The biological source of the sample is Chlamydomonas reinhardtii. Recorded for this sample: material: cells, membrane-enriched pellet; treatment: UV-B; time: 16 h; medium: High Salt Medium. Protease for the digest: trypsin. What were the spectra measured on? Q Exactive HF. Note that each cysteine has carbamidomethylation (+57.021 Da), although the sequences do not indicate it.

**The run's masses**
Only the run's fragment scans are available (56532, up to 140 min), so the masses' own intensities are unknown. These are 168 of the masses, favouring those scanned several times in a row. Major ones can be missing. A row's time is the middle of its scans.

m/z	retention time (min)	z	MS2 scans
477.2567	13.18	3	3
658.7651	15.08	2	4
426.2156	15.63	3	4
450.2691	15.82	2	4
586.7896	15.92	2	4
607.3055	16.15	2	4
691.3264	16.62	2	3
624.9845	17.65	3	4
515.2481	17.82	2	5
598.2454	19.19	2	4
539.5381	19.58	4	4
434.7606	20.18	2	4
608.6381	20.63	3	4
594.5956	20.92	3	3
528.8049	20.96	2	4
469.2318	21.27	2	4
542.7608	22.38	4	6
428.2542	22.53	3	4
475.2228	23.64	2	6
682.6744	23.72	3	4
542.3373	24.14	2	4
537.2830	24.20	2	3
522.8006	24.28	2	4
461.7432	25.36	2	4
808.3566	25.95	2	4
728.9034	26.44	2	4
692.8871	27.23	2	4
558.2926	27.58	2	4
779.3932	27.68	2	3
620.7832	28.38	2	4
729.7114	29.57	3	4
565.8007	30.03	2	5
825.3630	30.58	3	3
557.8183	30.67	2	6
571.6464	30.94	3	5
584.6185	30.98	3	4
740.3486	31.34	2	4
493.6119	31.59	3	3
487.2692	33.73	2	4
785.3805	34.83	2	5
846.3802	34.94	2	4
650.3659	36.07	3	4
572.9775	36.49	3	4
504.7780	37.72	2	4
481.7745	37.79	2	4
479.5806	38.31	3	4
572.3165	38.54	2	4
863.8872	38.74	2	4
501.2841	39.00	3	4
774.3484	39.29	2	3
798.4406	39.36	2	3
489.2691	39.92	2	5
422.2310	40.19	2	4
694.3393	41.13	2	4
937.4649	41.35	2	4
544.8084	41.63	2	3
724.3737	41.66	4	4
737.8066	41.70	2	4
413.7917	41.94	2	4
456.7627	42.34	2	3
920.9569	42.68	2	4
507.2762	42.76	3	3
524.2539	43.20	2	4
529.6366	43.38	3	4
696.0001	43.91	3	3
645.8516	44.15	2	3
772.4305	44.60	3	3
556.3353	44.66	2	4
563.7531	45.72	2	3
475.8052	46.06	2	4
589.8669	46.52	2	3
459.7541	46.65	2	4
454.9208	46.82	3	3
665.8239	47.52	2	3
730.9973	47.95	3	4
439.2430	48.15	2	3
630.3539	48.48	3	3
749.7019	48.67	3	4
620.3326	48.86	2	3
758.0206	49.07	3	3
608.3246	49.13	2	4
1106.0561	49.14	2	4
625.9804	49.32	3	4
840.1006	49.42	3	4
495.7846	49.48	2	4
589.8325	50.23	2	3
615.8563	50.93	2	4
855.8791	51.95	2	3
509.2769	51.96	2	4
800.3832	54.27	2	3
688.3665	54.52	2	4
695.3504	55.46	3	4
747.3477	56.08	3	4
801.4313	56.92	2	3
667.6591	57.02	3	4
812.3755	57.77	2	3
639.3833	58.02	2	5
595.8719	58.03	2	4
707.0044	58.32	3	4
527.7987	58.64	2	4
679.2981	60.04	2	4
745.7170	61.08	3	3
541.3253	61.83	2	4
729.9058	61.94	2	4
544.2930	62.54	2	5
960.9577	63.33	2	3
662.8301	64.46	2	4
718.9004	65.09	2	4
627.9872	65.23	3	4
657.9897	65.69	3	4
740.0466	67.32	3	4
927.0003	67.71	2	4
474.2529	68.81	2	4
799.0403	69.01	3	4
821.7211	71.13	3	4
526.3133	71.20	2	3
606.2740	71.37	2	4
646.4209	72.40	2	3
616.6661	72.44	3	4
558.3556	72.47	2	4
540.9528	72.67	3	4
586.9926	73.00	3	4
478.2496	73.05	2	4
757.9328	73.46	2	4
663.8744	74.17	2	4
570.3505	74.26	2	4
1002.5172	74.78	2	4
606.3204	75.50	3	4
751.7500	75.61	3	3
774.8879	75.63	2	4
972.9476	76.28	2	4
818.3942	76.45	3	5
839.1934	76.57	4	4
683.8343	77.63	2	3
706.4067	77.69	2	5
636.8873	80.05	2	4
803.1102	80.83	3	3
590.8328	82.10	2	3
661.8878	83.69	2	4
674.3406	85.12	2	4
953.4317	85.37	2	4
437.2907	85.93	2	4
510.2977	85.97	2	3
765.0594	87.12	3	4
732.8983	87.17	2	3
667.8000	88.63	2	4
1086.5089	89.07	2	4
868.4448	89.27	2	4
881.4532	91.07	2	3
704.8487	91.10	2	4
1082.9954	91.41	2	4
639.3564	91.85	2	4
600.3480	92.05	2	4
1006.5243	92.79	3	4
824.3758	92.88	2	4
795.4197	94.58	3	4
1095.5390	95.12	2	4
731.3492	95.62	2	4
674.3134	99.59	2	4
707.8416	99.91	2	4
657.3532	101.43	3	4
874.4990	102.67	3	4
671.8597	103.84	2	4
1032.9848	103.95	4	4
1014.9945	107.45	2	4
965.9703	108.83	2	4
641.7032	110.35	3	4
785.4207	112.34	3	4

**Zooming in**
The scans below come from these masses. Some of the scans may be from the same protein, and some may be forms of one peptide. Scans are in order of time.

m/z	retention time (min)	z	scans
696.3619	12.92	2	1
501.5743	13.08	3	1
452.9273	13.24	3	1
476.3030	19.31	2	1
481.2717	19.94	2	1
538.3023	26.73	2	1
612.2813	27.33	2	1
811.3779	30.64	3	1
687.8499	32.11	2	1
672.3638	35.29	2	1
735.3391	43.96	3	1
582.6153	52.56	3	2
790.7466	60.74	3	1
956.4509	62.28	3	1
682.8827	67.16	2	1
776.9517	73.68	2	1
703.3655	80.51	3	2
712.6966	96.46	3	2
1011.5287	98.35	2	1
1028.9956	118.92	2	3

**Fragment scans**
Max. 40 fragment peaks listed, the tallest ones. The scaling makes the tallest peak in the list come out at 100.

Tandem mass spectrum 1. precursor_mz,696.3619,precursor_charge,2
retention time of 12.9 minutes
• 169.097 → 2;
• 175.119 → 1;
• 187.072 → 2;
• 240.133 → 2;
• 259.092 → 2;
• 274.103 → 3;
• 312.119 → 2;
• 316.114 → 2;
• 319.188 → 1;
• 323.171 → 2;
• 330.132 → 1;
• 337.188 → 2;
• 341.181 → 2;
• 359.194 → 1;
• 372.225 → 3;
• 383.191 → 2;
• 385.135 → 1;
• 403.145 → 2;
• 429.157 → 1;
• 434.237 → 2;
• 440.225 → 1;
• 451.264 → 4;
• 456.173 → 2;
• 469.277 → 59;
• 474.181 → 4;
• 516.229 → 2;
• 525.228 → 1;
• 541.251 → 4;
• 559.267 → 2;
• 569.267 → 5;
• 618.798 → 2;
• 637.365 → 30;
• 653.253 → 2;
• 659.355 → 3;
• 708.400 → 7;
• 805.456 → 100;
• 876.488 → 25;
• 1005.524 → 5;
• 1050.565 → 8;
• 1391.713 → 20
Putative peptide: LSGEEAPAPAPPGAK
P(correct): 99%
From: CP-type G domain-containing protein (CHLRE_12g533050v5, A0A2K3D4Y7)
What each peak is:
• 169.097 → 2 <int(AP)>;
• 175.119 → 1 <unassigned>;
• 187.072 → 2 <int(GE)>;
• 240.133 → 2 <b3-H2O>;
• 259.092 → 2 <int(EE)>;
• 274.103 → 3 <int(SGE)>;
• 312.119 → 2 <int(EEA-H2O)>;
• 316.114 → 2 <int(GEE)>;
• 319.188 → 1 <y7^2+>;
• 323.171 → 2 <int(APPG)>;
• 330.132 → 1 <int(EEA)>;
• 337.188 → 2 <int(APAP)>;
• 341.181 → 2 <unassigned>;
• 359.194 → 1 <unassigned>;
• 372.225 → 3 <y4>;
• 383.191 → 2 <unassigned>;
• 385.135 → 1 <unassigned>;
• 403.145 → 2 <int(SGEE)>;
• 429.157 → 1 <unassigned>;
• 434.237 → 2 <int(PAPAP)>;
• 440.225 → 1 <unassigned>;
• 451.264 → 4 <unassigned>;
• 456.173 → 2 <unassigned>;
• 469.277 → 59 <y5>;
• 474.181 → 4 <unassigned>;
• 516.229 → 2 <b5>;
• 525.228 → 1 <unassigned>;
• 541.251 → 4 <unassigned>;
• 559.267 → 2 <unassigned>;
• 569.267 → 5 <unassigned>;
• 618.798 → 2 <unassigned>;
• 637.365 → 30 <y7>;
• 653.253 → 2 <unassigned>;
• 659.355 → 3 <unassigned>;
• 708.400 → 7 <y8>;
• 805.456 → 100 <y9>;
• 876.488 → 25 <y10>;
• 1005.524 → 5 <y11>;
• 1050.565 → 8 <unassigned>;
• 1391.713 → 20 <precursor>

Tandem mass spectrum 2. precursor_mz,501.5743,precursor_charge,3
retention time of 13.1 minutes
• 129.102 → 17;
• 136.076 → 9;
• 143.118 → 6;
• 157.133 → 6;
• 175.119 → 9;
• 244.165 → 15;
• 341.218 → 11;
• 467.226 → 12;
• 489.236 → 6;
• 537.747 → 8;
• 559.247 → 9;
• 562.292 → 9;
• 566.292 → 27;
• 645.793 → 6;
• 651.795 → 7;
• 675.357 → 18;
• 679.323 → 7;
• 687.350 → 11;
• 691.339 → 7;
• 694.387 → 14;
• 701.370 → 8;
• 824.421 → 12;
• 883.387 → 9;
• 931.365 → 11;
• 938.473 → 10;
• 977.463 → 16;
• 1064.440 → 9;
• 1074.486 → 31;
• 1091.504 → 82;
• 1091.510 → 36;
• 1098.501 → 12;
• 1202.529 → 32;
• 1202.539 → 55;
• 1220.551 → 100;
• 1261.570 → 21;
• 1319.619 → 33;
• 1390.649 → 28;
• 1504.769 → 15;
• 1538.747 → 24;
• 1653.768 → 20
Putative peptide: AGLYCNHQDLSPK
P(correct): 90%
From: Major facilitator superfamily (MFS) profile domain-containing protein (CHLRE_16g663600v5, A0A2K3CTP7)
What each peak is:
• 129.102 → 17 <y1-H2O>;
• 136.076 → 9 <imm(Y)>;
• 143.118 → 6 <unassigned>;
• 157.133 → 6 <unassigned>;
• 175.119 → 9 <unassigned>;
• 244.165 → 15 <y2>;
• 341.218 → 11 <unassigned>;
• 467.226 → 12 <unassigned>;
• 489.236 → 6 <unassigned>;
• 537.747 → 8 <unassigned>;
• 559.247 → 9 <unassigned>;
• 562.292 → 9 <unassigned>;
• 566.292 → 27 <unassigned>;
• 645.793 → 6 <unassigned>;
• 651.795 → 7 <unassigned>;
• 675.357 → 18 <unassigned>;
• 679.323 → 7 <y11-NH3^2+>;
• 687.350 → 11 <unassigned>;
• 691.339 → 7 <unassigned>;
• 694.387 → 14 <unassigned>;
• 701.370 → 8 <unassigned>;
• 824.421 → 12 <y7>;
• 883.387 → 9 <unassigned>;
• 931.365 → 11 <unassigned>;
• 938.473 → 10 <y8>;
• 977.463 → 16 <unassigned>;
• 1064.440 → 9 <unassigned>;
• 1074.486 → 31 <unassigned>;
• 1091.504 → 82 <unassigned>;
• 1091.510 → 36 <unassigned>;
• 1098.501 → 12 <y9>;
• 1202.529 → 32 <unassigned>;
• 1202.539 → 55 <unassigned>;
• 1220.551 → 100 <unassigned>;
• 1261.570 → 21 <y10>;
• 1319.619 → 33 <unassigned>;
• 1390.649 → 28 <unassigned>;
• 1504.769 → 15 <unassigned>;
• 1538.747 → 24 <unassigned>;
• 1653.768 → 20 <unassigned>

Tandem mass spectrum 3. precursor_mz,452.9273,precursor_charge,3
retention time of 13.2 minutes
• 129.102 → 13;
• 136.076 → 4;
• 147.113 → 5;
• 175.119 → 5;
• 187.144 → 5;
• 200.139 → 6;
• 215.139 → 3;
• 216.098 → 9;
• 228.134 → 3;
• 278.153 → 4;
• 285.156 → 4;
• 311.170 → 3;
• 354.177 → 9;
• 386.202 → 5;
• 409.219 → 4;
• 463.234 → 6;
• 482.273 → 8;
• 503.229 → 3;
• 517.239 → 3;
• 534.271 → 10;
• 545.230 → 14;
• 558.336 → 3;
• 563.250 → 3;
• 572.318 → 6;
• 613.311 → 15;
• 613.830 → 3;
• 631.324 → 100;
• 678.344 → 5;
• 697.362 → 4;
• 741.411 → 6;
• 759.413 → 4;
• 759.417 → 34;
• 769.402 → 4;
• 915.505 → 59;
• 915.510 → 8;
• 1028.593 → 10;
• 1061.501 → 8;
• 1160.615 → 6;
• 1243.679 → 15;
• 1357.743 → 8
Putative peptide: ITNIGVKPAGGAMK
P(correct): 99%
From: Pherophorin-C1 protein (Q3HTK6)
What each peak is:
• 129.102 → 13 <y1-H2O>;
• 136.076 → 4 <unassigned>;
• 147.113 → 5 <y1>;
• 175.119 → 5 <unassigned>;
• 187.144 → 5 <a2>;
• 200.139 → 6 <int(NI-CO)>;
• 215.139 → 3 <b2>;
• 216.098 → 9 <int(TN)>;
• 228.134 → 3 <int(NI)>;
• 278.153 → 4 <y2>;
• 285.156 → 4 <int(NIG)>;
• 311.170 → 3 <b3-H2O>;
• 354.177 → 9 <int(PAGGA)>;
• 386.202 → 5 <int(TNIG)>;
• 409.219 → 4 <unassigned>;
• 463.234 → 6 <y5>;
• 482.273 → 8 <unassigned>;
• 503.229 → 3 <unassigned>;
• 517.239 → 3 <y6-NH3>;
• 534.271 → 10 <y6>;
• 545.230 → 14 <unassigned>;
• 558.336 → 3 <unassigned>;
• 563.250 → 3 <unassigned>;
• 572.318 → 6 <unassigned>;
• 613.311 → 15 <unassigned>;
• 613.830 → 3 <y13-NH3^2+>;
• 631.324 → 100 <y7>;
• 678.344 → 5 <unassigned>;
• 697.362 → 4 <unassigned>;
• 741.411 → 6 <unassigned>;
• 759.413 → 4 <unassigned>;
• 759.417 → 34 <y8>;
• 769.402 → 4 <unassigned>;
• 915.505 → 59 <unassigned>;
• 915.510 → 8 <y10>;
• 1028.593 → 10 <y11>;
• 1061.501 → 8 <unassigned>;
• 1160.615 → 6 <unassigned>;
• 1243.679 → 15 <y13>;
• 1357.743 → 8 <unassigned>

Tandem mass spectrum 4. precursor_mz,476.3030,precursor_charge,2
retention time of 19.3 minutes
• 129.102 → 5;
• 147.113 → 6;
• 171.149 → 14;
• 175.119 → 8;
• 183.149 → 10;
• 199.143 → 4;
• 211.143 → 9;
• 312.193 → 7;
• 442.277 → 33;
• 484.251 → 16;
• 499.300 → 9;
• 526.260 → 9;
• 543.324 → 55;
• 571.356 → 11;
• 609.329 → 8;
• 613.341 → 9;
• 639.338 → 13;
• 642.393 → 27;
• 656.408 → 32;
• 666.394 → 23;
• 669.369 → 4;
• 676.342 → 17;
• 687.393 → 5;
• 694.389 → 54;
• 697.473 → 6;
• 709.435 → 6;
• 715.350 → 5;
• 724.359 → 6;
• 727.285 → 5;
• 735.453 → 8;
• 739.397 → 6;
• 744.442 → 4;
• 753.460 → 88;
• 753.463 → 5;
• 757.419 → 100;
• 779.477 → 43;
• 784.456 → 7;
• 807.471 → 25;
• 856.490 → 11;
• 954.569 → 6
Putative peptide: VVPLTPVAR
P(correct): 99%
From: P-type Ca(2+) transporter (CHLRE_05g242350v5, A0A2K3DSH1)
What each peak is:
• 129.102 → 5 <unassigned>;
• 147.113 → 6 <unassigned>;
• 171.149 → 14 <a2>;
• 175.119 → 8 <y1>;
• 183.149 → 10 <unassigned>;
• 199.143 → 4 <b2>;
• 211.143 → 9 <unassigned>;
• 312.193 → 7 <int(PLT)>;
• 442.277 → 33 <y4>;
• 484.251 → 16 <unassigned>;
• 499.300 → 9 <unassigned>;
• 526.260 → 9 <unassigned>;
• 543.324 → 55 <y5>;
• 571.356 → 11 <unassigned>;
• 609.329 → 8 <unassigned>;
• 613.341 → 9 <unassigned>;
• 639.338 → 13 <unassigned>;
• 642.393 → 27 <unassigned>;
• 656.408 → 32 <y6>;
• 666.394 → 23 <unassigned>;
• 669.369 → 4 <unassigned>;
• 676.342 → 17 <unassigned>;
• 687.393 → 5 <unassigned>;
• 694.389 → 54 <unassigned>;
• 697.473 → 6 <unassigned>;
• 709.435 → 6 <unassigned>;
• 715.350 → 5 <unassigned>;
• 724.359 → 6 <unassigned>;
• 727.285 → 5 <unassigned>;
• 735.453 → 8 <y7-H2O>;
• 739.397 → 6 <unassigned>;
• 744.442 → 4 <unassigned>;
• 753.460 → 88 <unassigned>;
• 753.463 → 5 <y7>;
• 757.419 → 100 <unassigned>;
• 779.477 → 43 <unassigned>;
• 784.456 → 7 <unassigned>;
• 807.471 → 25 <unassigned>;
• 856.490 → 11 <unassigned>;
• 954.569 → 6 <unassigned>

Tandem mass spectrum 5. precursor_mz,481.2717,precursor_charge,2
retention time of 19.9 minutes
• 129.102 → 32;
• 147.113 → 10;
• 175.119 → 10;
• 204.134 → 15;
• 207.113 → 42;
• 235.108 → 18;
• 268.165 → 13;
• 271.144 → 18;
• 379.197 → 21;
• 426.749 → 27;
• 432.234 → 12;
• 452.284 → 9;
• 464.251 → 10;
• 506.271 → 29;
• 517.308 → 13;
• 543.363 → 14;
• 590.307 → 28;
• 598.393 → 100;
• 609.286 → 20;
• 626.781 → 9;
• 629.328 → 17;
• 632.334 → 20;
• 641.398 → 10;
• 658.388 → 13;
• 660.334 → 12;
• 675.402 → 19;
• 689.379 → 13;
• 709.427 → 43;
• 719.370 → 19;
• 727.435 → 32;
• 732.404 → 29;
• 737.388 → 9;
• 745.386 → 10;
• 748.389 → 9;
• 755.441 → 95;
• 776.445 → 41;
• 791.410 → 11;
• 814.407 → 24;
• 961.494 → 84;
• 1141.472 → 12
Putative peptide: AYEPGLLAK
P(correct): 90%
From: Mg-protoporphyrin IX chelatase (CHLRE_12g510800v5, A8IKQ6)
What each peak is:
• 129.102 → 32 <y1-H2O>;
• 147.113 → 10 <y1>;
• 175.119 → 10 <unassigned>;
• 204.134 → 15 <unassigned>;
• 207.113 → 42 <a2>;
• 235.108 → 18 <b2>;
• 268.165 → 13 <int(PGL)>;
• 271.144 → 18 <unassigned>;
• 379.197 → 21 <unassigned>;
• 426.749 → 27 <unassigned>;
• 432.234 → 12 <unassigned>;
• 452.284 → 9 <int(PGLLA)>;
• 464.251 → 10 <unassigned>;
• 506.271 → 29 <unassigned>;
• 517.308 → 13 <unassigned>;
• 543.363 → 14 <unassigned>;
• 590.307 → 28 <unassigned>;
• 598.393 → 100 <y6>;
• 609.286 → 20 <unassigned>;
• 626.781 → 9 <unassigned>;
• 629.328 → 17 <unassigned>;
• 632.334 → 20 <unassigned>;
• 641.398 → 10 <unassigned>;
• 658.388 → 13 <unassigned>;
• 660.334 → 12 <unassigned>;
• 675.402 → 19 <unassigned>;
• 689.379 → 13 <unassigned>;
• 709.427 → 43 <y7-H2O>;
• 719.370 → 19 <unassigned>;
• 727.435 → 32 <y7>;
• 732.404 → 29 <unassigned>;
• 737.388 → 9 <unassigned>;
• 745.386 → 10 <unassigned>;
• 748.389 → 9 <unassigned>;
• 755.441 → 95 <unassigned>;
• 776.445 → 41 <unassigned>;
• 791.410 → 11 <unassigned>;
• 814.407 → 24 <unassigned>;
• 961.494 → 84 <unassigned>;
• 1141.472 → 12 <unassigned>

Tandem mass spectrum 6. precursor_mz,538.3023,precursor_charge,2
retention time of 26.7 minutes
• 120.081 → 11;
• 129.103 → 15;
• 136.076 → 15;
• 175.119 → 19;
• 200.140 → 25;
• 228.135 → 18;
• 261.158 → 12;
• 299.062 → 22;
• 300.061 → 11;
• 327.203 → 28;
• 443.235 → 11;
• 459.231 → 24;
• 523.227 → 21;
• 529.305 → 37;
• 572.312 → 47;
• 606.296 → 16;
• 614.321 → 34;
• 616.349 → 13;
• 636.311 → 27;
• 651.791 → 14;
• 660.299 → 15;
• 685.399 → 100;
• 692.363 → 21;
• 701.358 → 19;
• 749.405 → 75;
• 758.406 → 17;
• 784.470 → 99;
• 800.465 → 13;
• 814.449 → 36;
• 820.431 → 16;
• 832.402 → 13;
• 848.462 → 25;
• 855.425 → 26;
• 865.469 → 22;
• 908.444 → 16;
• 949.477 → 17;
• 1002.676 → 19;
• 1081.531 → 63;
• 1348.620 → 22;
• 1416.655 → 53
Putative peptide: NLVLIGM[Oxidation]GSR
P(correct): 99%
From: FAD-binding FR-type domain-containing protein (CHLRE_09g401515v5, A0A2K3DF08)
What each peak is:
• 120.081 → 11 <unassigned>;
• 129.103 → 15 <unassigned>;
• 136.076 → 15 <unassigned>;
• 175.119 → 19 <y1>;
• 200.140 → 25 <a2>;
• 228.135 → 18 <b2>;
• 261.158 → 12 <unassigned>;
• 299.062 → 22 <unassigned>;
• 300.061 → 11 <unassigned>;
• 327.203 → 28 <b3>;
• 443.235 → 11 <unassigned>;
• 459.231 → 24 <y5-CH4SO>;
• 523.227 → 21 <y5>;
• 529.305 → 37 <unassigned>;
• 572.312 → 47 <y6-CH4SO>;
• 606.296 → 16 <unassigned>;
• 614.321 → 34 <unassigned>;
• 616.349 → 13 <unassigned>;
• 636.311 → 27 <y6>;
• 651.791 → 14 <unassigned>;
• 660.299 → 15 <unassigned>;
• 685.399 → 100 <y7-CH4SO>;
• 692.363 → 21 <unassigned>;
• 701.358 → 19 <unassigned>;
• 749.405 → 75 <y7>;
• 758.406 → 17 <unassigned>;
• 784.470 → 99 <y8-CH4SO>;
• 800.465 → 13 <unassigned>;
• 814.449 → 36 <b8>;
• 820.431 → 16 <unassigned>;
• 832.402 → 13 <unassigned>;
• 848.462 → 25 <y8>;
• 855.425 → 26 <unassigned>;
• 865.469 → 22 <unassigned>;
• 908.444 → 16 <unassigned>;
• 949.477 → 17 <unassigned>;
• 1002.676 → 19 <unassigned>;
• 1081.531 → 63 <unassigned>;
• 1348.620 → 22 <unassigned>;
• 1416.655 → 53 <unassigned>

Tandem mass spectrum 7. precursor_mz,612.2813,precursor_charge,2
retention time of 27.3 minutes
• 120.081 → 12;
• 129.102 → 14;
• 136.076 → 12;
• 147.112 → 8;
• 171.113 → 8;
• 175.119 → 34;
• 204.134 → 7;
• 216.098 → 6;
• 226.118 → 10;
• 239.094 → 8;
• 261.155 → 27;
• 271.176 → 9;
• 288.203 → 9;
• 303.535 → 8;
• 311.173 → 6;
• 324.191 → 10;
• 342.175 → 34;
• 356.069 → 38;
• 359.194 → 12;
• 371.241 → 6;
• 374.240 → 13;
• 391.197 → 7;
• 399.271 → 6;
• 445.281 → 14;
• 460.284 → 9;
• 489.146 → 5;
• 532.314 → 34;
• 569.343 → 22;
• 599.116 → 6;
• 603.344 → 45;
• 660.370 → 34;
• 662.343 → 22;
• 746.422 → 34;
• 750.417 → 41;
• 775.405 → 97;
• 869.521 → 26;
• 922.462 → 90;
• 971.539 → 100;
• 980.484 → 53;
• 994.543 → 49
Putative peptide: GGEDDFASALGGK
P(correct): 99%
From: RNA cytidine acetyltransferase (CHLRE_03g192850v5, A0A2K3DYI2)
What each peak is:
• 120.081 → 12 <imm(F)>;
• 129.102 → 14 <y1-H2O>;
• 136.076 → 12 <unassigned>;
• 147.112 → 8 <y1>;
• 171.113 → 8 <unassigned>;
• 175.119 → 34 <unassigned>;
• 204.134 → 7 <y2>;
• 216.098 → 6 <a3>;
• 226.118 → 10 <unassigned>;
• 239.094 → 8 <unassigned>;
• 261.155 → 27 <y3>;
• 271.176 → 9 <unassigned>;
• 288.203 → 9 <unassigned>;
• 303.535 → 8 <unassigned>;
• 311.173 → 6 <unassigned>;
• 324.191 → 10 <unassigned>;
• 342.175 → 34 <unassigned>;
• 356.069 → 38 <unassigned>;
• 359.194 → 12 <unassigned>;
• 371.241 → 6 <unassigned>;
• 374.240 → 13 <y4>;
• 391.197 → 7 <unassigned>;
• 399.271 → 6 <unassigned>;
• 445.281 → 14 <y5>;
• 460.284 → 9 <unassigned>;
• 489.146 → 5 <unassigned>;
• 532.314 → 34 <y6>;
• 569.343 → 22 <unassigned>;
• 599.116 → 6 <unassigned>;
• 603.344 → 45 <y7>;
• 660.370 → 34 <unassigned>;
• 662.343 → 22 <unassigned>;
• 746.422 → 34 <unassigned>;
• 750.417 → 41 <y8>;
• 775.405 → 97 <unassigned>;
• 869.521 → 26 <unassigned>;
• 922.462 → 90 <unassigned>;
• 971.539 → 100 <unassigned>;
• 980.484 → 53 <y10>;
• 994.543 → 49 <unassigned>

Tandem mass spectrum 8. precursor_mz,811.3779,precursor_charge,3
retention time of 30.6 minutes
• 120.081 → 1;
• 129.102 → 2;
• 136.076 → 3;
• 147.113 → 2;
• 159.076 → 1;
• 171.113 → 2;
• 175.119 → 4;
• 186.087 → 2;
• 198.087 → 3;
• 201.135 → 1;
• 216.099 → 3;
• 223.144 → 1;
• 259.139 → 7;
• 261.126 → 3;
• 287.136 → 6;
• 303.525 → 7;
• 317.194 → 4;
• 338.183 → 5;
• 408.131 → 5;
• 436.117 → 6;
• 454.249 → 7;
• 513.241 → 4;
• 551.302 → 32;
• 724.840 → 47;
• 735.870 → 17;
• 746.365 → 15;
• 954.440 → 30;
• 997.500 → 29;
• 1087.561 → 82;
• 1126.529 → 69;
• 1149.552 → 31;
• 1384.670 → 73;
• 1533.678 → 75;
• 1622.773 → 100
Putative peptide: ASGAAGQAATLYDEEGQFNPHAAR
P(correct): 90%
From: CP-type G domain-containing protein (CHLRE_12g533050v5, A0A2K3D4Y7)
What each peak is:
• 120.081 → 1 <imm(F)>;
• 129.102 → 2 <unassigned>;
• 136.076 → 3 <imm(Y)>;
• 147.113 → 2 <unassigned>;
• 159.076 → 1 <b2>;
• 171.113 → 2 <unassigned>;
• 175.119 → 4 <y1>;
• 186.087 → 2 <unassigned>;
• 198.087 → 3 <b3-H2O>;
• 201.135 → 1 <unassigned>;
• 216.099 → 3 <b3>;
• 223.144 → 1 <unassigned>;
• 259.139 → 7 <a4>;
• 261.126 → 3 <unassigned>;
• 287.136 → 6 <b4>;
• 303.525 → 7 <unassigned>;
• 317.194 → 4 <y3>;
• 338.183 → 5 <unassigned>;
• 408.131 → 5 <unassigned>;
• 436.117 → 6 <unassigned>;
• 454.249 → 7 <y4>;
• 513.241 → 4 <unassigned>;
• 551.302 → 32 <y5>;
• 724.840 → 47 <unassigned>;
• 735.870 → 17 <unassigned>;
• 746.365 → 15 <unassigned>;
• 954.440 → 30 <unassigned>;
• 997.500 → 29 <y9>;
• 1087.561 → 82 <unassigned>;
• 1126.529 → 69 <y10>;
• 1149.552 → 31 <unassigned>;
• 1384.670 → 73 <unassigned>;
• 1533.678 → 75 <y13>;
• 1622.773 → 100 <unassigned>

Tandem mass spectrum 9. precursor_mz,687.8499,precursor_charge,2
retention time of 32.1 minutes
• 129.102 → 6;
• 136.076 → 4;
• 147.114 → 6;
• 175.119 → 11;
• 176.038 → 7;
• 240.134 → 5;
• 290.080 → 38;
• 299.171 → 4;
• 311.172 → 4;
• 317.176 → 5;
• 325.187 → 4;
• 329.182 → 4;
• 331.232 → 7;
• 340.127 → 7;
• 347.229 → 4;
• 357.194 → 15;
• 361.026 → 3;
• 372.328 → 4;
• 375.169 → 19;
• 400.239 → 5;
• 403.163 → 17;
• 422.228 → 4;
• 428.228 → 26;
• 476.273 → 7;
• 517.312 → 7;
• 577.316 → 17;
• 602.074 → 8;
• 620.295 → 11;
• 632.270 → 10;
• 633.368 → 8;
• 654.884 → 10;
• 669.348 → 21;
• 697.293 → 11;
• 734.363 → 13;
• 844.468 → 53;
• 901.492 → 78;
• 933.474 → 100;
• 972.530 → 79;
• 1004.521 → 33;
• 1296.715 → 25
Putative peptide: [Formyl]-M[Oxidation]NLAGPGLTETVK
P(correct): 90%
From: Succinate dehydrogenase [ubiquinone] cytochrome b small subunit (A0A1Q2XCW7)
What each peak is:
• 129.102 → 6 <y1-H2O>;
• 136.076 → 4 <unassigned>;
• 147.114 → 6 <y1>;
• 175.119 → 11 <unassigned>;
• 176.038 → 7 <b1>;
• 240.134 → 5 <unassigned>;
• 290.080 → 38 <b2>;
• 299.171 → 4 <int(NLA)>;
• 311.172 → 4 <unassigned>;
• 317.176 → 5 <unassigned>;
• 325.187 → 4 <int(GPGL)>;
• 329.182 → 4 <unassigned>;
• 331.232 → 7 <unassigned>;
• 340.127 → 7 <unassigned>;
• 347.229 → 4 <y3>;
• 357.194 → 15 <unassigned>;
• 361.026 → 3 <unassigned>;
• 372.328 → 4 <unassigned>;
• 375.169 → 19 <a3>;
• 400.239 → 5 <unassigned>;
• 403.163 → 17 <b3>;
• 422.228 → 4 <unassigned>;
• 428.228 → 26 <unassigned>;
• 476.273 → 7 <y4>;
• 517.312 → 7 <unassigned>;
• 577.316 → 17 <y5>;
• 602.074 → 8 <unassigned>;
• 620.295 → 11 <unassigned>;
• 632.270 → 10 <unassigned>;
• 633.368 → 8 <unassigned>;
• 654.884 → 10 <unassigned>;
• 669.348 → 21 <unassigned>;
• 697.293 → 11 <unassigned>;
• 734.363 → 13 <unassigned>;
• 844.468 → 53 <y8>;
• 901.492 → 78 <y9>;
• 933.474 → 100 <unassigned>;
• 972.530 → 79 <y10>;
• 1004.521 → 33 <unassigned>;
• 1296.715 → 25 <unassigned>

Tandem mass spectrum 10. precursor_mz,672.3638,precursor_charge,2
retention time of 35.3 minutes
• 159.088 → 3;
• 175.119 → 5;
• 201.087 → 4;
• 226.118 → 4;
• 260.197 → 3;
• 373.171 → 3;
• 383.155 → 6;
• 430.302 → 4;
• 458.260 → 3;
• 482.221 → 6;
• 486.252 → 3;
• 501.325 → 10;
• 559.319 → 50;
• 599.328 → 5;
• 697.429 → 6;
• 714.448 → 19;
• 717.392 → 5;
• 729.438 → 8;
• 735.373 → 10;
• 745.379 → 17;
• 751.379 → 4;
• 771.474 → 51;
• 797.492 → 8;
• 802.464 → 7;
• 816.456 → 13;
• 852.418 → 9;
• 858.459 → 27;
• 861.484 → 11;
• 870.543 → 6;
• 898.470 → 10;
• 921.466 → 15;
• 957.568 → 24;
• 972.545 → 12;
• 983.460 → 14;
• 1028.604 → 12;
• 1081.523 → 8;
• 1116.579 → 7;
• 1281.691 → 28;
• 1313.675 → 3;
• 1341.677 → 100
Putative peptide: ATAELLADPSSLR
P(correct): 90%
From: Uncharacterized protein (CHLRE_11g479250v5, A0A2K3D8J9)
What each peak is:
• 159.088 → 3 <unassigned>;
• 175.119 → 5 <y1>;
• 201.087 → 4 <unassigned>;
• 226.118 → 4 <b3-H2O>;
• 260.197 → 3 <unassigned>;
• 373.171 → 3 <b4>;
• 383.155 → 6 <unassigned>;
• 430.302 → 4 <unassigned>;
• 458.260 → 3 <a5>;
• 482.221 → 6 <unassigned>;
• 486.252 → 3 <b5>;
• 501.325 → 10 <unassigned>;
• 559.319 → 50 <y5>;
• 599.328 → 5 <b6>;
• 697.429 → 6 <unassigned>;
• 714.448 → 19 <unassigned>;
• 717.392 → 5 <unassigned>;
• 729.438 → 8 <unassigned>;
• 735.373 → 10 <unassigned>;
• 745.379 → 17 <y7>;
• 751.379 → 4 <unassigned>;
• 771.474 → 51 <unassigned>;
• 797.492 → 8 <unassigned>;
• 802.464 → 7 <unassigned>;
• 816.456 → 13 <unassigned>;
• 852.418 → 9 <unassigned>;
• 858.459 → 27 <y8>;
• 861.484 → 11 <unassigned>;
• 870.543 → 6 <unassigned>;
• 898.470 → 10 <unassigned>;
• 921.466 → 15 <unassigned>;
• 957.568 → 24 <unassigned>;
• 972.545 → 12 <unassigned>;
• 983.460 → 14 <unassigned>;
• 1028.604 → 12 <unassigned>;
• 1081.523 → 8 <unassigned>;
• 1116.579 → 7 <unassigned>;
• 1281.691 → 28 <unassigned>;
• 1313.675 → 3 <unassigned>;
• 1341.677 → 100 <unassigned>

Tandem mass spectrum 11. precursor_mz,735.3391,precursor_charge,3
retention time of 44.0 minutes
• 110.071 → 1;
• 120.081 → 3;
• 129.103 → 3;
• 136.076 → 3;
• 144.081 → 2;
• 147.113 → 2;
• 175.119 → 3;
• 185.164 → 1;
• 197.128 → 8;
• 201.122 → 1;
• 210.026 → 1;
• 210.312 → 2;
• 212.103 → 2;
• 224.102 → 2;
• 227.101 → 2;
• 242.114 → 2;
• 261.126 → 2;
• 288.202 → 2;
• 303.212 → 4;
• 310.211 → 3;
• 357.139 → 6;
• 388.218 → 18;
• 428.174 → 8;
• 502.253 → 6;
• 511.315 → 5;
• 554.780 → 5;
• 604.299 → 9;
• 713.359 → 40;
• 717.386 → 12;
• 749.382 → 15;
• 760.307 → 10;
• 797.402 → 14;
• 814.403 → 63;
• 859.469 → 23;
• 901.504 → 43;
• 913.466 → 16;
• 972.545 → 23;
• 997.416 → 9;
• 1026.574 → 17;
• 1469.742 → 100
Putative peptide: GTTAYCFETM[Oxidation]LVTPNNPGSK
P(correct): 90%
From: Pherophorin-C1 protein (Q3HTK6)
What each peak is:
• 110.071 → 1 <unassigned>;
• 120.081 → 3 <imm(F)>;
• 129.103 → 3 <y1-H2O>;
• 136.076 → 3 <imm(Y)>;
• 144.081 → 2 <unassigned>;
• 147.113 → 2 <y1>;
• 175.119 → 3 <unassigned>;
• 185.164 → 1 <unassigned>;
• 197.128 → 8 <unassigned>;
• 201.122 → 1 <unassigned>;
• 210.026 → 1 <unassigned>;
• 210.312 → 2 <unassigned>;
• 212.103 → 2 <unassigned>;
• 224.102 → 2 <unassigned>;
• 227.101 → 2 <unassigned>;
• 242.114 → 2 <b3-H2O>;
• 261.126 → 2 <unassigned>;
• 288.202 → 2 <unassigned>;
• 303.212 → 4 <unassigned>;
• 310.211 → 3 <unassigned>;
• 357.139 → 6 <unassigned>;
• 388.218 → 18 <y4>;
• 428.174 → 8 <unassigned>;
• 502.253 → 6 <y5>;
• 511.315 → 5 <unassigned>;
• 554.780 → 5 <unassigned>;
• 604.299 → 9 <unassigned>;
• 713.359 → 40 <y7>;
• 717.386 → 12 <unassigned>;
• 749.382 → 15 <unassigned>;
• 760.307 → 10 <unassigned>;
• 797.402 → 14 <unassigned>;
• 814.403 → 63 <y8>;
• 859.469 → 23 <unassigned>;
• 901.504 → 43 <unassigned>;
• 913.466 → 16 <y9>;
• 972.545 → 23 <unassigned>;
• 997.416 → 9 <unassigned>;
• 1026.574 → 17 <y10>;
• 1469.742 → 100 <unassigned>

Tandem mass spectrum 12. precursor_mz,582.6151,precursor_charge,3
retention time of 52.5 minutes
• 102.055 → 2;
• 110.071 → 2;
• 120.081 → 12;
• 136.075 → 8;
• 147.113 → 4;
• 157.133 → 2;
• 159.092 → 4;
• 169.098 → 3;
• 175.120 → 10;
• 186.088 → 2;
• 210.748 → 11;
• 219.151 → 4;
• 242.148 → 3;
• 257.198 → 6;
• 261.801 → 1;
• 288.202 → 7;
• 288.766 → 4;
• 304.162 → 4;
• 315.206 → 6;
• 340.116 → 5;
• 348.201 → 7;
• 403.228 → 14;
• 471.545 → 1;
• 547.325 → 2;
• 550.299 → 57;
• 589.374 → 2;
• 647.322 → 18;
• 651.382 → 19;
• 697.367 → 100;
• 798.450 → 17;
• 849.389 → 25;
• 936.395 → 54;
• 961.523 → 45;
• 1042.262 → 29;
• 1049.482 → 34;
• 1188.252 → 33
Putative peptide: LPHPSDCELFFVER
P(correct): 99%
From: RNA cytidine acetyltransferase (CHLRE_03g192850v5, A0A2K3DYI2)
What each peak is:
• 102.055 → 2 <imm(E)>;
• 110.071 → 2 <imm(H)>;
• 120.081 → 12 <imm(F)>;
• 136.075 → 8 <unassigned>;
• 147.113 → 4 <unassigned>;
• 157.133 → 2 <unassigned>;
• 159.092 → 4 <unassigned>;
• 169.098 → 3 <unassigned>;
• 175.120 → 10 <y1>;
• 186.088 → 2 <unassigned>;
• 210.748 → 11 <unassigned>;
• 219.151 → 4 <unassigned>;
• 242.148 → 3 <unassigned>;
• 257.198 → 6 <unassigned>;
• 261.801 → 1 <unassigned>;
• 288.202 → 7 <unassigned>;
• 288.766 → 4 <unassigned>;
• 304.162 → 4 <y2>;
• 315.206 → 6 <unassigned>;
• 340.116 → 5 <unassigned>;
• 348.201 → 7 <b3>;
• 403.228 → 14 <y3>;
• 471.545 → 1 <unassigned>;
• 547.325 → 2 <unassigned>;
• 550.299 → 57 <y4>;
• 589.374 → 2 <unassigned>;
• 647.322 → 18 <b6>;
• 651.382 → 19 <unassigned>;
• 697.367 → 100 <y5>;
• 798.450 → 17 <unassigned>;
• 849.389 → 25 <unassigned>;
• 936.395 → 54 <b8>;
• 961.523 → 45 <unassigned>;
• 1042.262 → 29 <unassigned>;
• 1049.482 → 34 <b9>;
• 1188.252 → 33 <unassigned>

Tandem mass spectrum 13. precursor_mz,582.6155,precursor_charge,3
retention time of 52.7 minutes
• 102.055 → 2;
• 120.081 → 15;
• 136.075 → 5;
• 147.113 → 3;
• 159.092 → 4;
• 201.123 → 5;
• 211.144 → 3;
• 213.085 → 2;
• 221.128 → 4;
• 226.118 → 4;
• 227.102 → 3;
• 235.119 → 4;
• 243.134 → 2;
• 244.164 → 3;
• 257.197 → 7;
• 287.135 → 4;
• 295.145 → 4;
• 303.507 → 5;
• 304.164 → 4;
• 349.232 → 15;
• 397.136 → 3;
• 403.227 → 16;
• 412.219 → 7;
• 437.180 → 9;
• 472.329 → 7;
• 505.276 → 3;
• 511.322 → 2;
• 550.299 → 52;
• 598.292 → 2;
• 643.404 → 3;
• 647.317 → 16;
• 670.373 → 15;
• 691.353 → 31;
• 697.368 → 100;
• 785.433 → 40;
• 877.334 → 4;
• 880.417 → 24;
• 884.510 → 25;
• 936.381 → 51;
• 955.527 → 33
Same precursor as scan 12 and at about the same time. Shared peaks include that scan's b6, b8, y2, y3, y4 and y5.
Putative peptide: LPHPSDCELFFVER
P(correct): 99%
From: RNA cytidine acetyltransferase (CHLRE_03g192850v5, A0A2K3DYI2)
What each peak is:
• 102.055 → 2 <imm(E)>;
• 120.081 → 15 <imm(F)>;
• 136.075 → 5 <unassigned>;
• 147.113 → 3 <unassigned>;
• 159.092 → 4 <unassigned>;
• 201.123 → 5 <unassigned>;
• 211.144 → 3 <b2>;
• 213.085 → 2 <unassigned>;
• 221.128 → 4 <unassigned>;
• 226.118 → 4 <unassigned>;
• 227.102 → 3 <unassigned>;
• 235.119 → 4 <int(PH)>;
• 243.134 → 2 <int(EL)>;
• 244.164 → 3 <unassigned>;
• 257.197 → 7 <unassigned>;
• 287.135 → 4 <y2-NH3>;
• 295.145 → 4 <int(FF)>;
• 303.507 → 5 <unassigned>;
• 304.164 → 4 <y2>;
• 349.232 → 15 <unassigned>;
• 397.136 → 3 <unassigned>;
• 403.227 → 16 <y3>;
• 412.219 → 7 <unassigned>;
• 437.180 → 9 <int(HPSD)>;
• 472.329 → 7 <unassigned>;
• 505.276 → 3 <unassigned>;
• 511.322 → 2 <unassigned>;
• 550.299 → 52 <y4>;
• 598.292 → 2 <unassigned>;
• 643.404 → 3 <unassigned>;
• 647.317 → 16 <b6>;
• 670.373 → 15 <unassigned>;
• 691.353 → 31 <unassigned>;
• 697.368 → 100 <y5>;
• 785.433 → 40 <unassigned>;
• 877.334 → 4 <unassigned>;
• 880.417 → 24 <unassigned>;
• 884.510 → 25 <unassigned>;
• 936.381 → 51 <b8>;
• 955.527 → 33 <unassigned>

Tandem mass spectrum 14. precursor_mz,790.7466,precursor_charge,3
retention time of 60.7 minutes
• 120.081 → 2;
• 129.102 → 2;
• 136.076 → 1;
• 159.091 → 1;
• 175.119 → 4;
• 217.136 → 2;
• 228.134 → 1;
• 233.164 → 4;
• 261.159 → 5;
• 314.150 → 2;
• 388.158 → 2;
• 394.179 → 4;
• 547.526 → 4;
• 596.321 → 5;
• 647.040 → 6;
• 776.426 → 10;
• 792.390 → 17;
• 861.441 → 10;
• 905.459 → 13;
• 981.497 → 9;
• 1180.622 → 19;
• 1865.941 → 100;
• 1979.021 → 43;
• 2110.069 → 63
Putative peptide: FIMIGSGNPQEGELRPQLLDR
P(correct): 90%
From: Mg-protoporphyrin IX chelatase (CHLRE_12g510800v5, A8IKQ6)
What each peak is:
• 120.081 → 2 <imm(F)>;
• 129.102 → 2 <unassigned>;
• 136.076 → 1 <unassigned>;
• 159.091 → 1 <unassigned>;
• 175.119 → 4 <y1>;
• 217.136 → 2 <unassigned>;
• 228.134 → 1 <unassigned>;
• 233.164 → 4 <a2>;
• 261.159 → 5 <b2>;
• 314.150 → 2 <unassigned>;
• 388.158 → 2 <unassigned>;
• 394.179 → 4 <unassigned>;
• 547.526 → 4 <unassigned>;
• 596.321 → 5 <unassigned>;
• 647.040 → 6 <unassigned>;
• 776.426 → 10 <unassigned>;
• 792.390 → 17 <unassigned>;
• 861.441 → 10 <y15^2+>;
• 905.459 → 13 <unassigned>;
• 981.497 → 9 <y18-NH3^2+>;
• 1180.622 → 19 <unassigned>;
• 1865.941 → 100 <y17>;
• 1979.021 → 43 <y18>;
• 2110.069 → 63 <y19>

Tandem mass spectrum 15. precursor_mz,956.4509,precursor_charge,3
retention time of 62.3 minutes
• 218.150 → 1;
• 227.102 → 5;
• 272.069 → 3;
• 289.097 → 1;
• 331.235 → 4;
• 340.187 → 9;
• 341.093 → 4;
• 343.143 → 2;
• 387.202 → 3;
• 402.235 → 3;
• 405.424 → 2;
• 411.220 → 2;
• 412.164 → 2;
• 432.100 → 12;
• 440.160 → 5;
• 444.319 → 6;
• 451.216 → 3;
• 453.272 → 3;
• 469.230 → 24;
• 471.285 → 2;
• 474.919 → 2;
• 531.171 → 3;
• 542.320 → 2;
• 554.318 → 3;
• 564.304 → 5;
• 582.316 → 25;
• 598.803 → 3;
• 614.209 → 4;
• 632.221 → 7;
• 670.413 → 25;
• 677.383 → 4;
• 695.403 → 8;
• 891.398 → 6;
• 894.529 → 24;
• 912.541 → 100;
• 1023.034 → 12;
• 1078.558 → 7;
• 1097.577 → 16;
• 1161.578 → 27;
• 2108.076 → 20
Putative peptide: CQ[Ammonia-loss]CVTQPFSTPFAAKPVVTTM[Oxidation]DGPTK
P(correct): 40%
Not ruled out: anything else 60%
From: Pherophorin-C1 protein (Q3HTK6), if the peptide is right
What each peak is:
• 218.150 → 1 <unassigned>;
• 227.102 → 5 <unassigned>;
• 272.069 → 3 <b2>;
• 289.097 → 1 <unassigned>;
• 331.235 → 4 <unassigned>;
• 340.187 → 9 <unassigned>;
• 341.093 → 4 <unassigned>;
• 343.143 → 2 <unassigned>;
• 387.202 → 3 <unassigned>;
• 402.235 → 3 <y4>;
• 405.424 → 2 <unassigned>;
• 411.220 → 2 <unassigned>;
• 412.164 → 2 <unassigned>;
• 432.100 → 12 <b3>;
• 440.160 → 5 <unassigned>;
• 444.319 → 6 <unassigned>;
• 451.216 → 3 <unassigned>;
• 453.272 → 3 <unassigned>;
• 469.230 → 24 <unassigned>;
• 471.285 → 2 <unassigned>;
• 474.919 → 2 <unassigned>;
• 531.171 → 3 <b4>;
• 542.320 → 2 <unassigned>;
• 554.318 → 3 <unassigned>;
• 564.304 → 5 <unassigned>;
• 582.316 → 25 <unassigned>;
• 598.803 → 3 <unassigned>;
• 614.209 → 4 <b5-H2O>;
• 632.221 → 7 <b5>;
• 670.413 → 25 <unassigned>;
• 677.383 → 4 <unassigned>;
• 695.403 → 8 <unassigned>;
• 891.398 → 6 <unassigned>;
• 894.529 → 24 <unassigned>;
• 912.541 → 100 <unassigned>;
• 1023.034 → 12 <unassigned>;
• 1078.558 → 7 <unassigned>;
• 1097.577 → 16 <y11-CH4SO>;
• 1161.578 → 27 <y11>;
• 2108.076 → 20 <y20>

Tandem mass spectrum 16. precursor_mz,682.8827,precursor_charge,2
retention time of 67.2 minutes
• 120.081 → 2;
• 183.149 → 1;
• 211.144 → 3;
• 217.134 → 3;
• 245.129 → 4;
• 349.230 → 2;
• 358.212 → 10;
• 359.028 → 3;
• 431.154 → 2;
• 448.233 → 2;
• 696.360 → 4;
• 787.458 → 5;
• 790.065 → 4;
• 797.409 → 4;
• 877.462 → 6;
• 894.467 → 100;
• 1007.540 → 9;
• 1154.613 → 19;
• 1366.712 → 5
Putative peptide: LPFLPTYSASLR
P(correct): 90%
From: phosphoglucomutase (alpha-D-glucose-1,6-bisphosphate-dependent) (CHLRE_03g144707v5, A0A2K3DV69)
What each peak is:
• 120.081 → 2 <imm(F)>;
• 183.149 → 1 <a2>;
• 211.144 → 3 <b2>;
• 217.134 → 3 <int(PF-CO)>;
• 245.129 → 4 <int(PF)>;
• 349.230 → 2 <unassigned>;
• 358.212 → 10 <b3>;
• 359.028 → 3 <unassigned>;
• 431.154 → 2 <unassigned>;
• 448.233 → 2 <unassigned>;
• 696.360 → 4 <y6>;
• 787.458 → 5 <unassigned>;
• 790.065 → 4 <unassigned>;
• 797.409 → 4 <y7>;
• 877.462 → 6 <unassigned>;
• 894.467 → 100 <y8>;
• 1007.540 → 9 <y9>;
• 1154.613 → 19 <y10>;
• 1366.712 → 5 <unassigned>

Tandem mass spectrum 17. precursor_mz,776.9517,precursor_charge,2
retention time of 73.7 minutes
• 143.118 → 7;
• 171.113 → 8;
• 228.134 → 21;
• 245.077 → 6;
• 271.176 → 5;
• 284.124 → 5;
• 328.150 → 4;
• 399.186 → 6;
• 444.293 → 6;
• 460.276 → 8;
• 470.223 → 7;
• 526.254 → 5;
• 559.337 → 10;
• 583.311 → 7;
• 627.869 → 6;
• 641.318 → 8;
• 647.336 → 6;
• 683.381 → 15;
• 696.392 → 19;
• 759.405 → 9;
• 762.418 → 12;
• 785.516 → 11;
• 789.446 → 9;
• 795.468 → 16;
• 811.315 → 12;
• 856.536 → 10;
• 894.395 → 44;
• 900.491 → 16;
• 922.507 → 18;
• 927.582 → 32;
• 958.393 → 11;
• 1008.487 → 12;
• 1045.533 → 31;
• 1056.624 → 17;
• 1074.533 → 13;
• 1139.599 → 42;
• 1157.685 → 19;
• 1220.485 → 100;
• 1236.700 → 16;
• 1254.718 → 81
Putative peptide: AVGAPTEAALLVLAEK
P(correct): 99%
From: P-type Ca(2+) transporter (CHLRE_05g242350v5, A0A2K3DSH1)
What each peak is:
• 143.118 → 7 <a2>;
• 171.113 → 8 <b2>;
• 228.134 → 21 <b3>;
• 245.077 → 6 <unassigned>;
• 271.176 → 5 <unassigned>;
• 284.124 → 5 <unassigned>;
• 328.150 → 4 <int(PTE)>;
• 399.186 → 6 <int(APTE)>;
• 444.293 → 6 <unassigned>;
• 460.276 → 8 <y4>;
• 470.223 → 7 <int(PTEAA)>;
• 526.254 → 5 <unassigned>;
• 559.337 → 10 <y5>;
• 583.311 → 7 <int(PTEAAL)>;
• 627.869 → 6 <y12^2+>;
• 641.318 → 8 <unassigned>;
• 647.336 → 6 <unassigned>;
• 683.381 → 15 <y14-NH3^2+>;
• 696.392 → 19 <unassigned>;
• 759.405 → 9 <unassigned>;
• 762.418 → 12 <unassigned>;
• 785.516 → 11 <y7>;
• 789.446 → 9 <unassigned>;
• 795.468 → 16 <unassigned>;
• 811.315 → 12 <unassigned>;
• 856.536 → 10 <y8>;
• 894.395 → 44 <unassigned>;
• 900.491 → 16 <unassigned>;
• 922.507 → 18 <unassigned>;
• 927.582 → 32 <y9>;
• 958.393 → 11 <unassigned>;
• 1008.487 → 12 <unassigned>;
• 1045.533 → 31 <unassigned>;
• 1056.624 → 17 <y10>;
• 1074.533 → 13 <unassigned>;
• 1139.599 → 42 <unassigned>;
• 1157.685 → 19 <y11>;
• 1220.485 → 100 <unassigned>;
• 1236.700 → 16 <y12-H2O>;
• 1254.718 → 81 <y12>

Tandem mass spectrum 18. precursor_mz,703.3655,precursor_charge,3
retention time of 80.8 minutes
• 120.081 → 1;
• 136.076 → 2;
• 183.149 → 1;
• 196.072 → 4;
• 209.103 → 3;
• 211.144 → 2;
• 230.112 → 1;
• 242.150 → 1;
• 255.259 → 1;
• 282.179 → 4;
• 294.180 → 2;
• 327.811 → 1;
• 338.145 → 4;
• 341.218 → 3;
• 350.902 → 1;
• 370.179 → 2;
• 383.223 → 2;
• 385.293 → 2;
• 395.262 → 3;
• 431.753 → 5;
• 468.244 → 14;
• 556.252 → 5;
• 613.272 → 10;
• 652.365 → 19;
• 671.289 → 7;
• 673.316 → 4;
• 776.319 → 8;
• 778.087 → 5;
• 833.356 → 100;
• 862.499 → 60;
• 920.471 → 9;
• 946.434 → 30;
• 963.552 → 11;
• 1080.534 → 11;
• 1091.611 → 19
Putative peptide: AHEFAGYGLAGATPLAIFSSK
P(correct): 99%
From: Succinate dehydrogenase [ubiquinone] cytochrome b small subunit (A0A1Q2XCW7)
What each peak is:
• 120.081 → 1 <imm(F)>;
• 136.076 → 2 <imm(Y)>;
• 183.149 → 1 <int(PL-CO)>;
• 196.072 → 4 <unassigned>;
• 209.103 → 3 <b2>;
• 211.144 → 2 <int(PL)>;
• 230.112 → 1 <int(GAT)>;
• 242.150 → 1 <int(GLA)>;
• 255.259 → 1 <unassigned>;
• 282.179 → 4 <int(PLA)>;
• 294.180 → 2 <unassigned>;
• 327.811 → 1 <unassigned>;
• 338.145 → 4 <b3>;
• 341.218 → 3 <unassigned>;
• 350.902 → 1 <unassigned>;
• 370.179 → 2 <unassigned>;
• 383.223 → 2 <y7^2+>;
• 385.293 → 2 <unassigned>;
• 395.262 → 3 <int(PLAI)>;
• 431.753 → 5 <y8^2+>;
• 468.244 → 14 <y4>;
• 556.252 → 5 <b5>;
• 613.272 → 10 <b6>;
• 652.365 → 19 <y6>;
• 671.289 → 7 <unassigned>;
• 673.316 → 4 <unassigned>;
• 776.319 → 8 <unassigned>;
• 778.087 → 5 <unassigned>;
• 833.356 → 100 <b8>;
• 862.499 → 60 <y8>;
• 920.471 → 9 <unassigned>;
• 946.434 → 30 <b9>;
• 963.552 → 11 <y9>;
• 1080.534 → 11 <unassigned>;
• 1091.611 → 19 <y11>

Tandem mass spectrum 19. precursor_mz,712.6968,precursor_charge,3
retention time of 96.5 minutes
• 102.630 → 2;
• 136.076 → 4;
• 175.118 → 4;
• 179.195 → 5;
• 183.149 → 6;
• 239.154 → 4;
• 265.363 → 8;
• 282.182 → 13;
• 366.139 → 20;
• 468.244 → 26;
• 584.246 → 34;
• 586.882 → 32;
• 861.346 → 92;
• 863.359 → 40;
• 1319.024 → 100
Putative peptide: [Formyl]-AHEFAGYGLAGATPLAIFSSK
P(correct): 40%
Not ruled out: anything else 60%
From: Succinate dehydrogenase [ubiquinone] cytochrome b small subunit (A0A1Q2XCW7), if the peptide is right
What each peak is:
• 102.630 → 2 <unassigned>;
• 136.076 → 4 <imm(Y)>;
• 175.118 → 4 <unassigned>;
• 179.195 → 5 <unassigned>;
• 183.149 → 6 <unassigned>;
• 239.154 → 4 <unassigned>;
• 265.363 → 8 <unassigned>;
• 282.182 → 13 <int(PLA)>;
• 366.139 → 20 <b3>;
• 468.244 → 26 <y4>;
• 584.246 → 34 <b5>;
• 586.882 → 32 <unassigned>;
• 861.346 → 92 <b8>;
• 863.359 → 40 <unassigned>;
• 1319.024 → 100 <unassigned>

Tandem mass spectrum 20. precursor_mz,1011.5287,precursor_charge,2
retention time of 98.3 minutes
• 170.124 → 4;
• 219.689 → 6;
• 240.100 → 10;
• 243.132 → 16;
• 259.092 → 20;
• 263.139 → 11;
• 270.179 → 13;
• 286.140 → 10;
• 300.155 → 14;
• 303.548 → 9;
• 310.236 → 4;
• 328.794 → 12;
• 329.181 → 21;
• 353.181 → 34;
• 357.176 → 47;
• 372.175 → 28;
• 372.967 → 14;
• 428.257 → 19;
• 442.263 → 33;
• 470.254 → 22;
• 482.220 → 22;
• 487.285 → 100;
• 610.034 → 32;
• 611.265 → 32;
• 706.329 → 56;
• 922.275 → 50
Putative peptide: [Gln->pyro-Glu]-QQLEELGLALNEVDPTAAK
P(correct): 90%
From: Uncharacterized protein (CHLRE_11g479250v5, A0A2K3D8J9)
What each peak is:
• 170.124 → 4 <unassigned>;
• 219.689 → 6 <unassigned>;
• 240.100 → 10 <b2>;
• 243.132 → 16 <int(LE)>;
• 259.092 → 20 <int(EE)>;
• 263.139 → 11 <unassigned>;
• 270.179 → 13 <unassigned>;
• 286.140 → 10 <unassigned>;
• 300.155 → 14 <int(ELG)>;
• 303.548 → 9 <unassigned>;
• 310.236 → 4 <unassigned>;
• 328.794 → 12 <unassigned>;
• 329.181 → 21 <unassigned>;
• 353.181 → 34 <b3>;
• 357.176 → 47 <int(LNE)>;
• 372.175 → 28 <int(LEE)>;
• 372.967 → 14 <unassigned>;
• 428.257 → 19 <unassigned>;
• 442.263 → 33 <unassigned>;
• 470.254 → 22 <y5-NH3>;
• 482.220 → 22 <b4>;
• 487.285 → 100 <y5>;
• 610.034 → 32 <unassigned>;
• 611.265 → 32 <b5>;
• 706.329 → 56 <b6-H2O>;
• 922.275 → 50 <unassigned>

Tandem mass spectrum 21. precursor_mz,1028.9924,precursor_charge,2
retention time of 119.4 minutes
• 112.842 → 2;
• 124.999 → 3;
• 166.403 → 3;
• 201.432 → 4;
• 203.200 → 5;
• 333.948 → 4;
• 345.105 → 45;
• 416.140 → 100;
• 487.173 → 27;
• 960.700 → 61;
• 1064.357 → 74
Putative peptide: [Formyl]-GSGDAAYPGGPFFNLFNLGK
P(correct): 40%
Not ruled out: anything else 60%
From: Chlorophyll a-b binding protein, chloroplastic (LHCA3, A0ABF7PHF8), if the peptide is right
What each peak is:
• 112.842 → 2 <unassigned>;
• 124.999 → 3 <unassigned>;
• 166.403 → 3 <unassigned>;
• 201.432 → 4 <unassigned>;
• 203.200 → 5 <unassigned>;
• 333.948 → 4 <unassigned>;
• 345.105 → 45 <b4>;
• 416.140 → 100 <b5>;
• 487.173 → 27 <b6>;
• 960.700 → 61 <unassigned>;
• 1064.357 → 74 <unassigned>

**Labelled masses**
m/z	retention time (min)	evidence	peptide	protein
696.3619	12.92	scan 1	LSGEEAPAPAPPGAK	CP-type G domain-containing protein (A0A2K3D4Y7)
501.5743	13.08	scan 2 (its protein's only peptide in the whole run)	AGLYCNHQDLSPK	Major facilitator superfamily (MFS) profile domain-containing protein (A0A2K3CTP7) (rests on one peptide)
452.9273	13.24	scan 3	ITNIGVKPAGGAMK	Pherophorin-C1 protein (Q3HTK6)
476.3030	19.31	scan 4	VVPLTPVAR	P-type Ca(2+) transporter (A0A2K3DSH1)
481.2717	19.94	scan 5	AYEPGLLAK	Mg-protoporphyrin IX chelatase (A8IKQ6)
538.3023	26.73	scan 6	NLVLIGM[Oxidation]GSR	FAD-binding FR-type domain-containing protein (A0A2K3DF08)
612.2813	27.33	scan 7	GGEDDFASALGGK	RNA cytidine acetyltransferase (A0A2K3DYI2)
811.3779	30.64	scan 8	ASGAAGQAATLYDEEGQFNPHAAR	CP-type G domain-containing protein (A0A2K3D4Y7)
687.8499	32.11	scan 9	[Formyl]-M[Oxidation]NLAGPGLTETVK	Succinate dehydrogenase [ubiquinone] cytochrome b small subunit (A0A1Q2XCW7)
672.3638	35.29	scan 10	ATAELLADPSSLR	Uncharacterized protein (A0A2K3D8J9)
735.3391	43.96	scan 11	GTTAYCFETM[Oxidation]LVTPNNPGSK	Pherophorin-C1 protein (Q3HTK6)
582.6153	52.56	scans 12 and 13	LPHPSDCELFFVER	RNA cytidine acetyltransferase (A0A2K3DYI2)
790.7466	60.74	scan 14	FIMIGSGNPQEGELRPQLLDR	Mg-protoporphyrin IX chelatase (A8IKQ6)
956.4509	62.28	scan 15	CQ[Ammonia-loss]CVTQPFSTPFAAKPVVTTM[Oxidation]DGPTK (only a guess)	Pherophorin-C1 protein (Q3HTK6), if the peptide is right
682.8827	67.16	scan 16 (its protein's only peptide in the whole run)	LPFLPTYSASLR	phosphoglucomutase (alpha-D-glucose-1,6-bisphosphate-dependent) (A0A2K3DV69) (rests on one peptide)
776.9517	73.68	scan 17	AVGAPTEAALLVLAEK	P-type Ca(2+) transporter (A0A2K3DSH1)
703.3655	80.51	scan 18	AHEFAGYGLAGATPLAIFSSK	Succinate dehydrogenase [ubiquinone] cytochrome b small subunit (A0A1Q2XCW7)
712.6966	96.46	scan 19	[Formyl]-AHEFAGYGLAGATPLAIFSSK (only a guess)	Succinate dehydrogenase [ubiquinone] cytochrome b small subunit (A0A1Q2XCW7), if the peptide is right
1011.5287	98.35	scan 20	[Gln->pyro-Glu]-QQLEELGLALNEVDPTAAK	Uncharacterized protein (A0A2K3D8J9)
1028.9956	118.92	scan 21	[Formyl]-GSGDAAYPGGPFFNLFNLGK (only a guess)	LHCA3, if the peptide is right

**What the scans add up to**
- Scans 1 and 8: 2 peptides of CP-type G domain-containing protein (CHLRE_12g533050v5, A0A2K3D4Y7). These scans cover residues 556-579 and 590-604 of its 676 residues.
- Scans 3 and 11: 2 peptides of Pherophorin-C1 protein (Q3HTK6). These scans cover residues 612-631 and 653-666 of its 738 residues. Scan 15 may belong here too.
- Scans 4 and 17: 2 peptides of P-type Ca(2+) transporter (CHLRE_05g242350v5, A0A2K3DSH1). These scans cover residues 445-460 and 547-555 of its 1064 residues.
- Scans 5 and 14: 2 peptides of Mg-protoporphyrin IX chelatase (CHLRE_12g510800v5, A8IKQ6). These scans cover residues 164-172 and 218-238 of its 425 residues.
- Scans 7, 12 and 13: 2 peptides of RNA cytidine acetyltransferase (CHLRE_03g192850v5, A0A2K3DYI2). These scans cover residues 512-525 and 1010-1022 of its 1093 residues.
- Scans 9 and 18: 2 peptides of Succinate dehydrogenase [ubiquinone] cytochrome b small subunit (A0A1Q2XCW7). These scans cover residues 18-38 and 96-108 of its 121 residues. Scan 19 may belong here too.
- Scans 10 and 20: 2 peptides of Uncharacterized protein (CHLRE_11g479250v5, A0A2K3D8J9). These scans cover residues 246-258 and 378-396 of its 533 residues.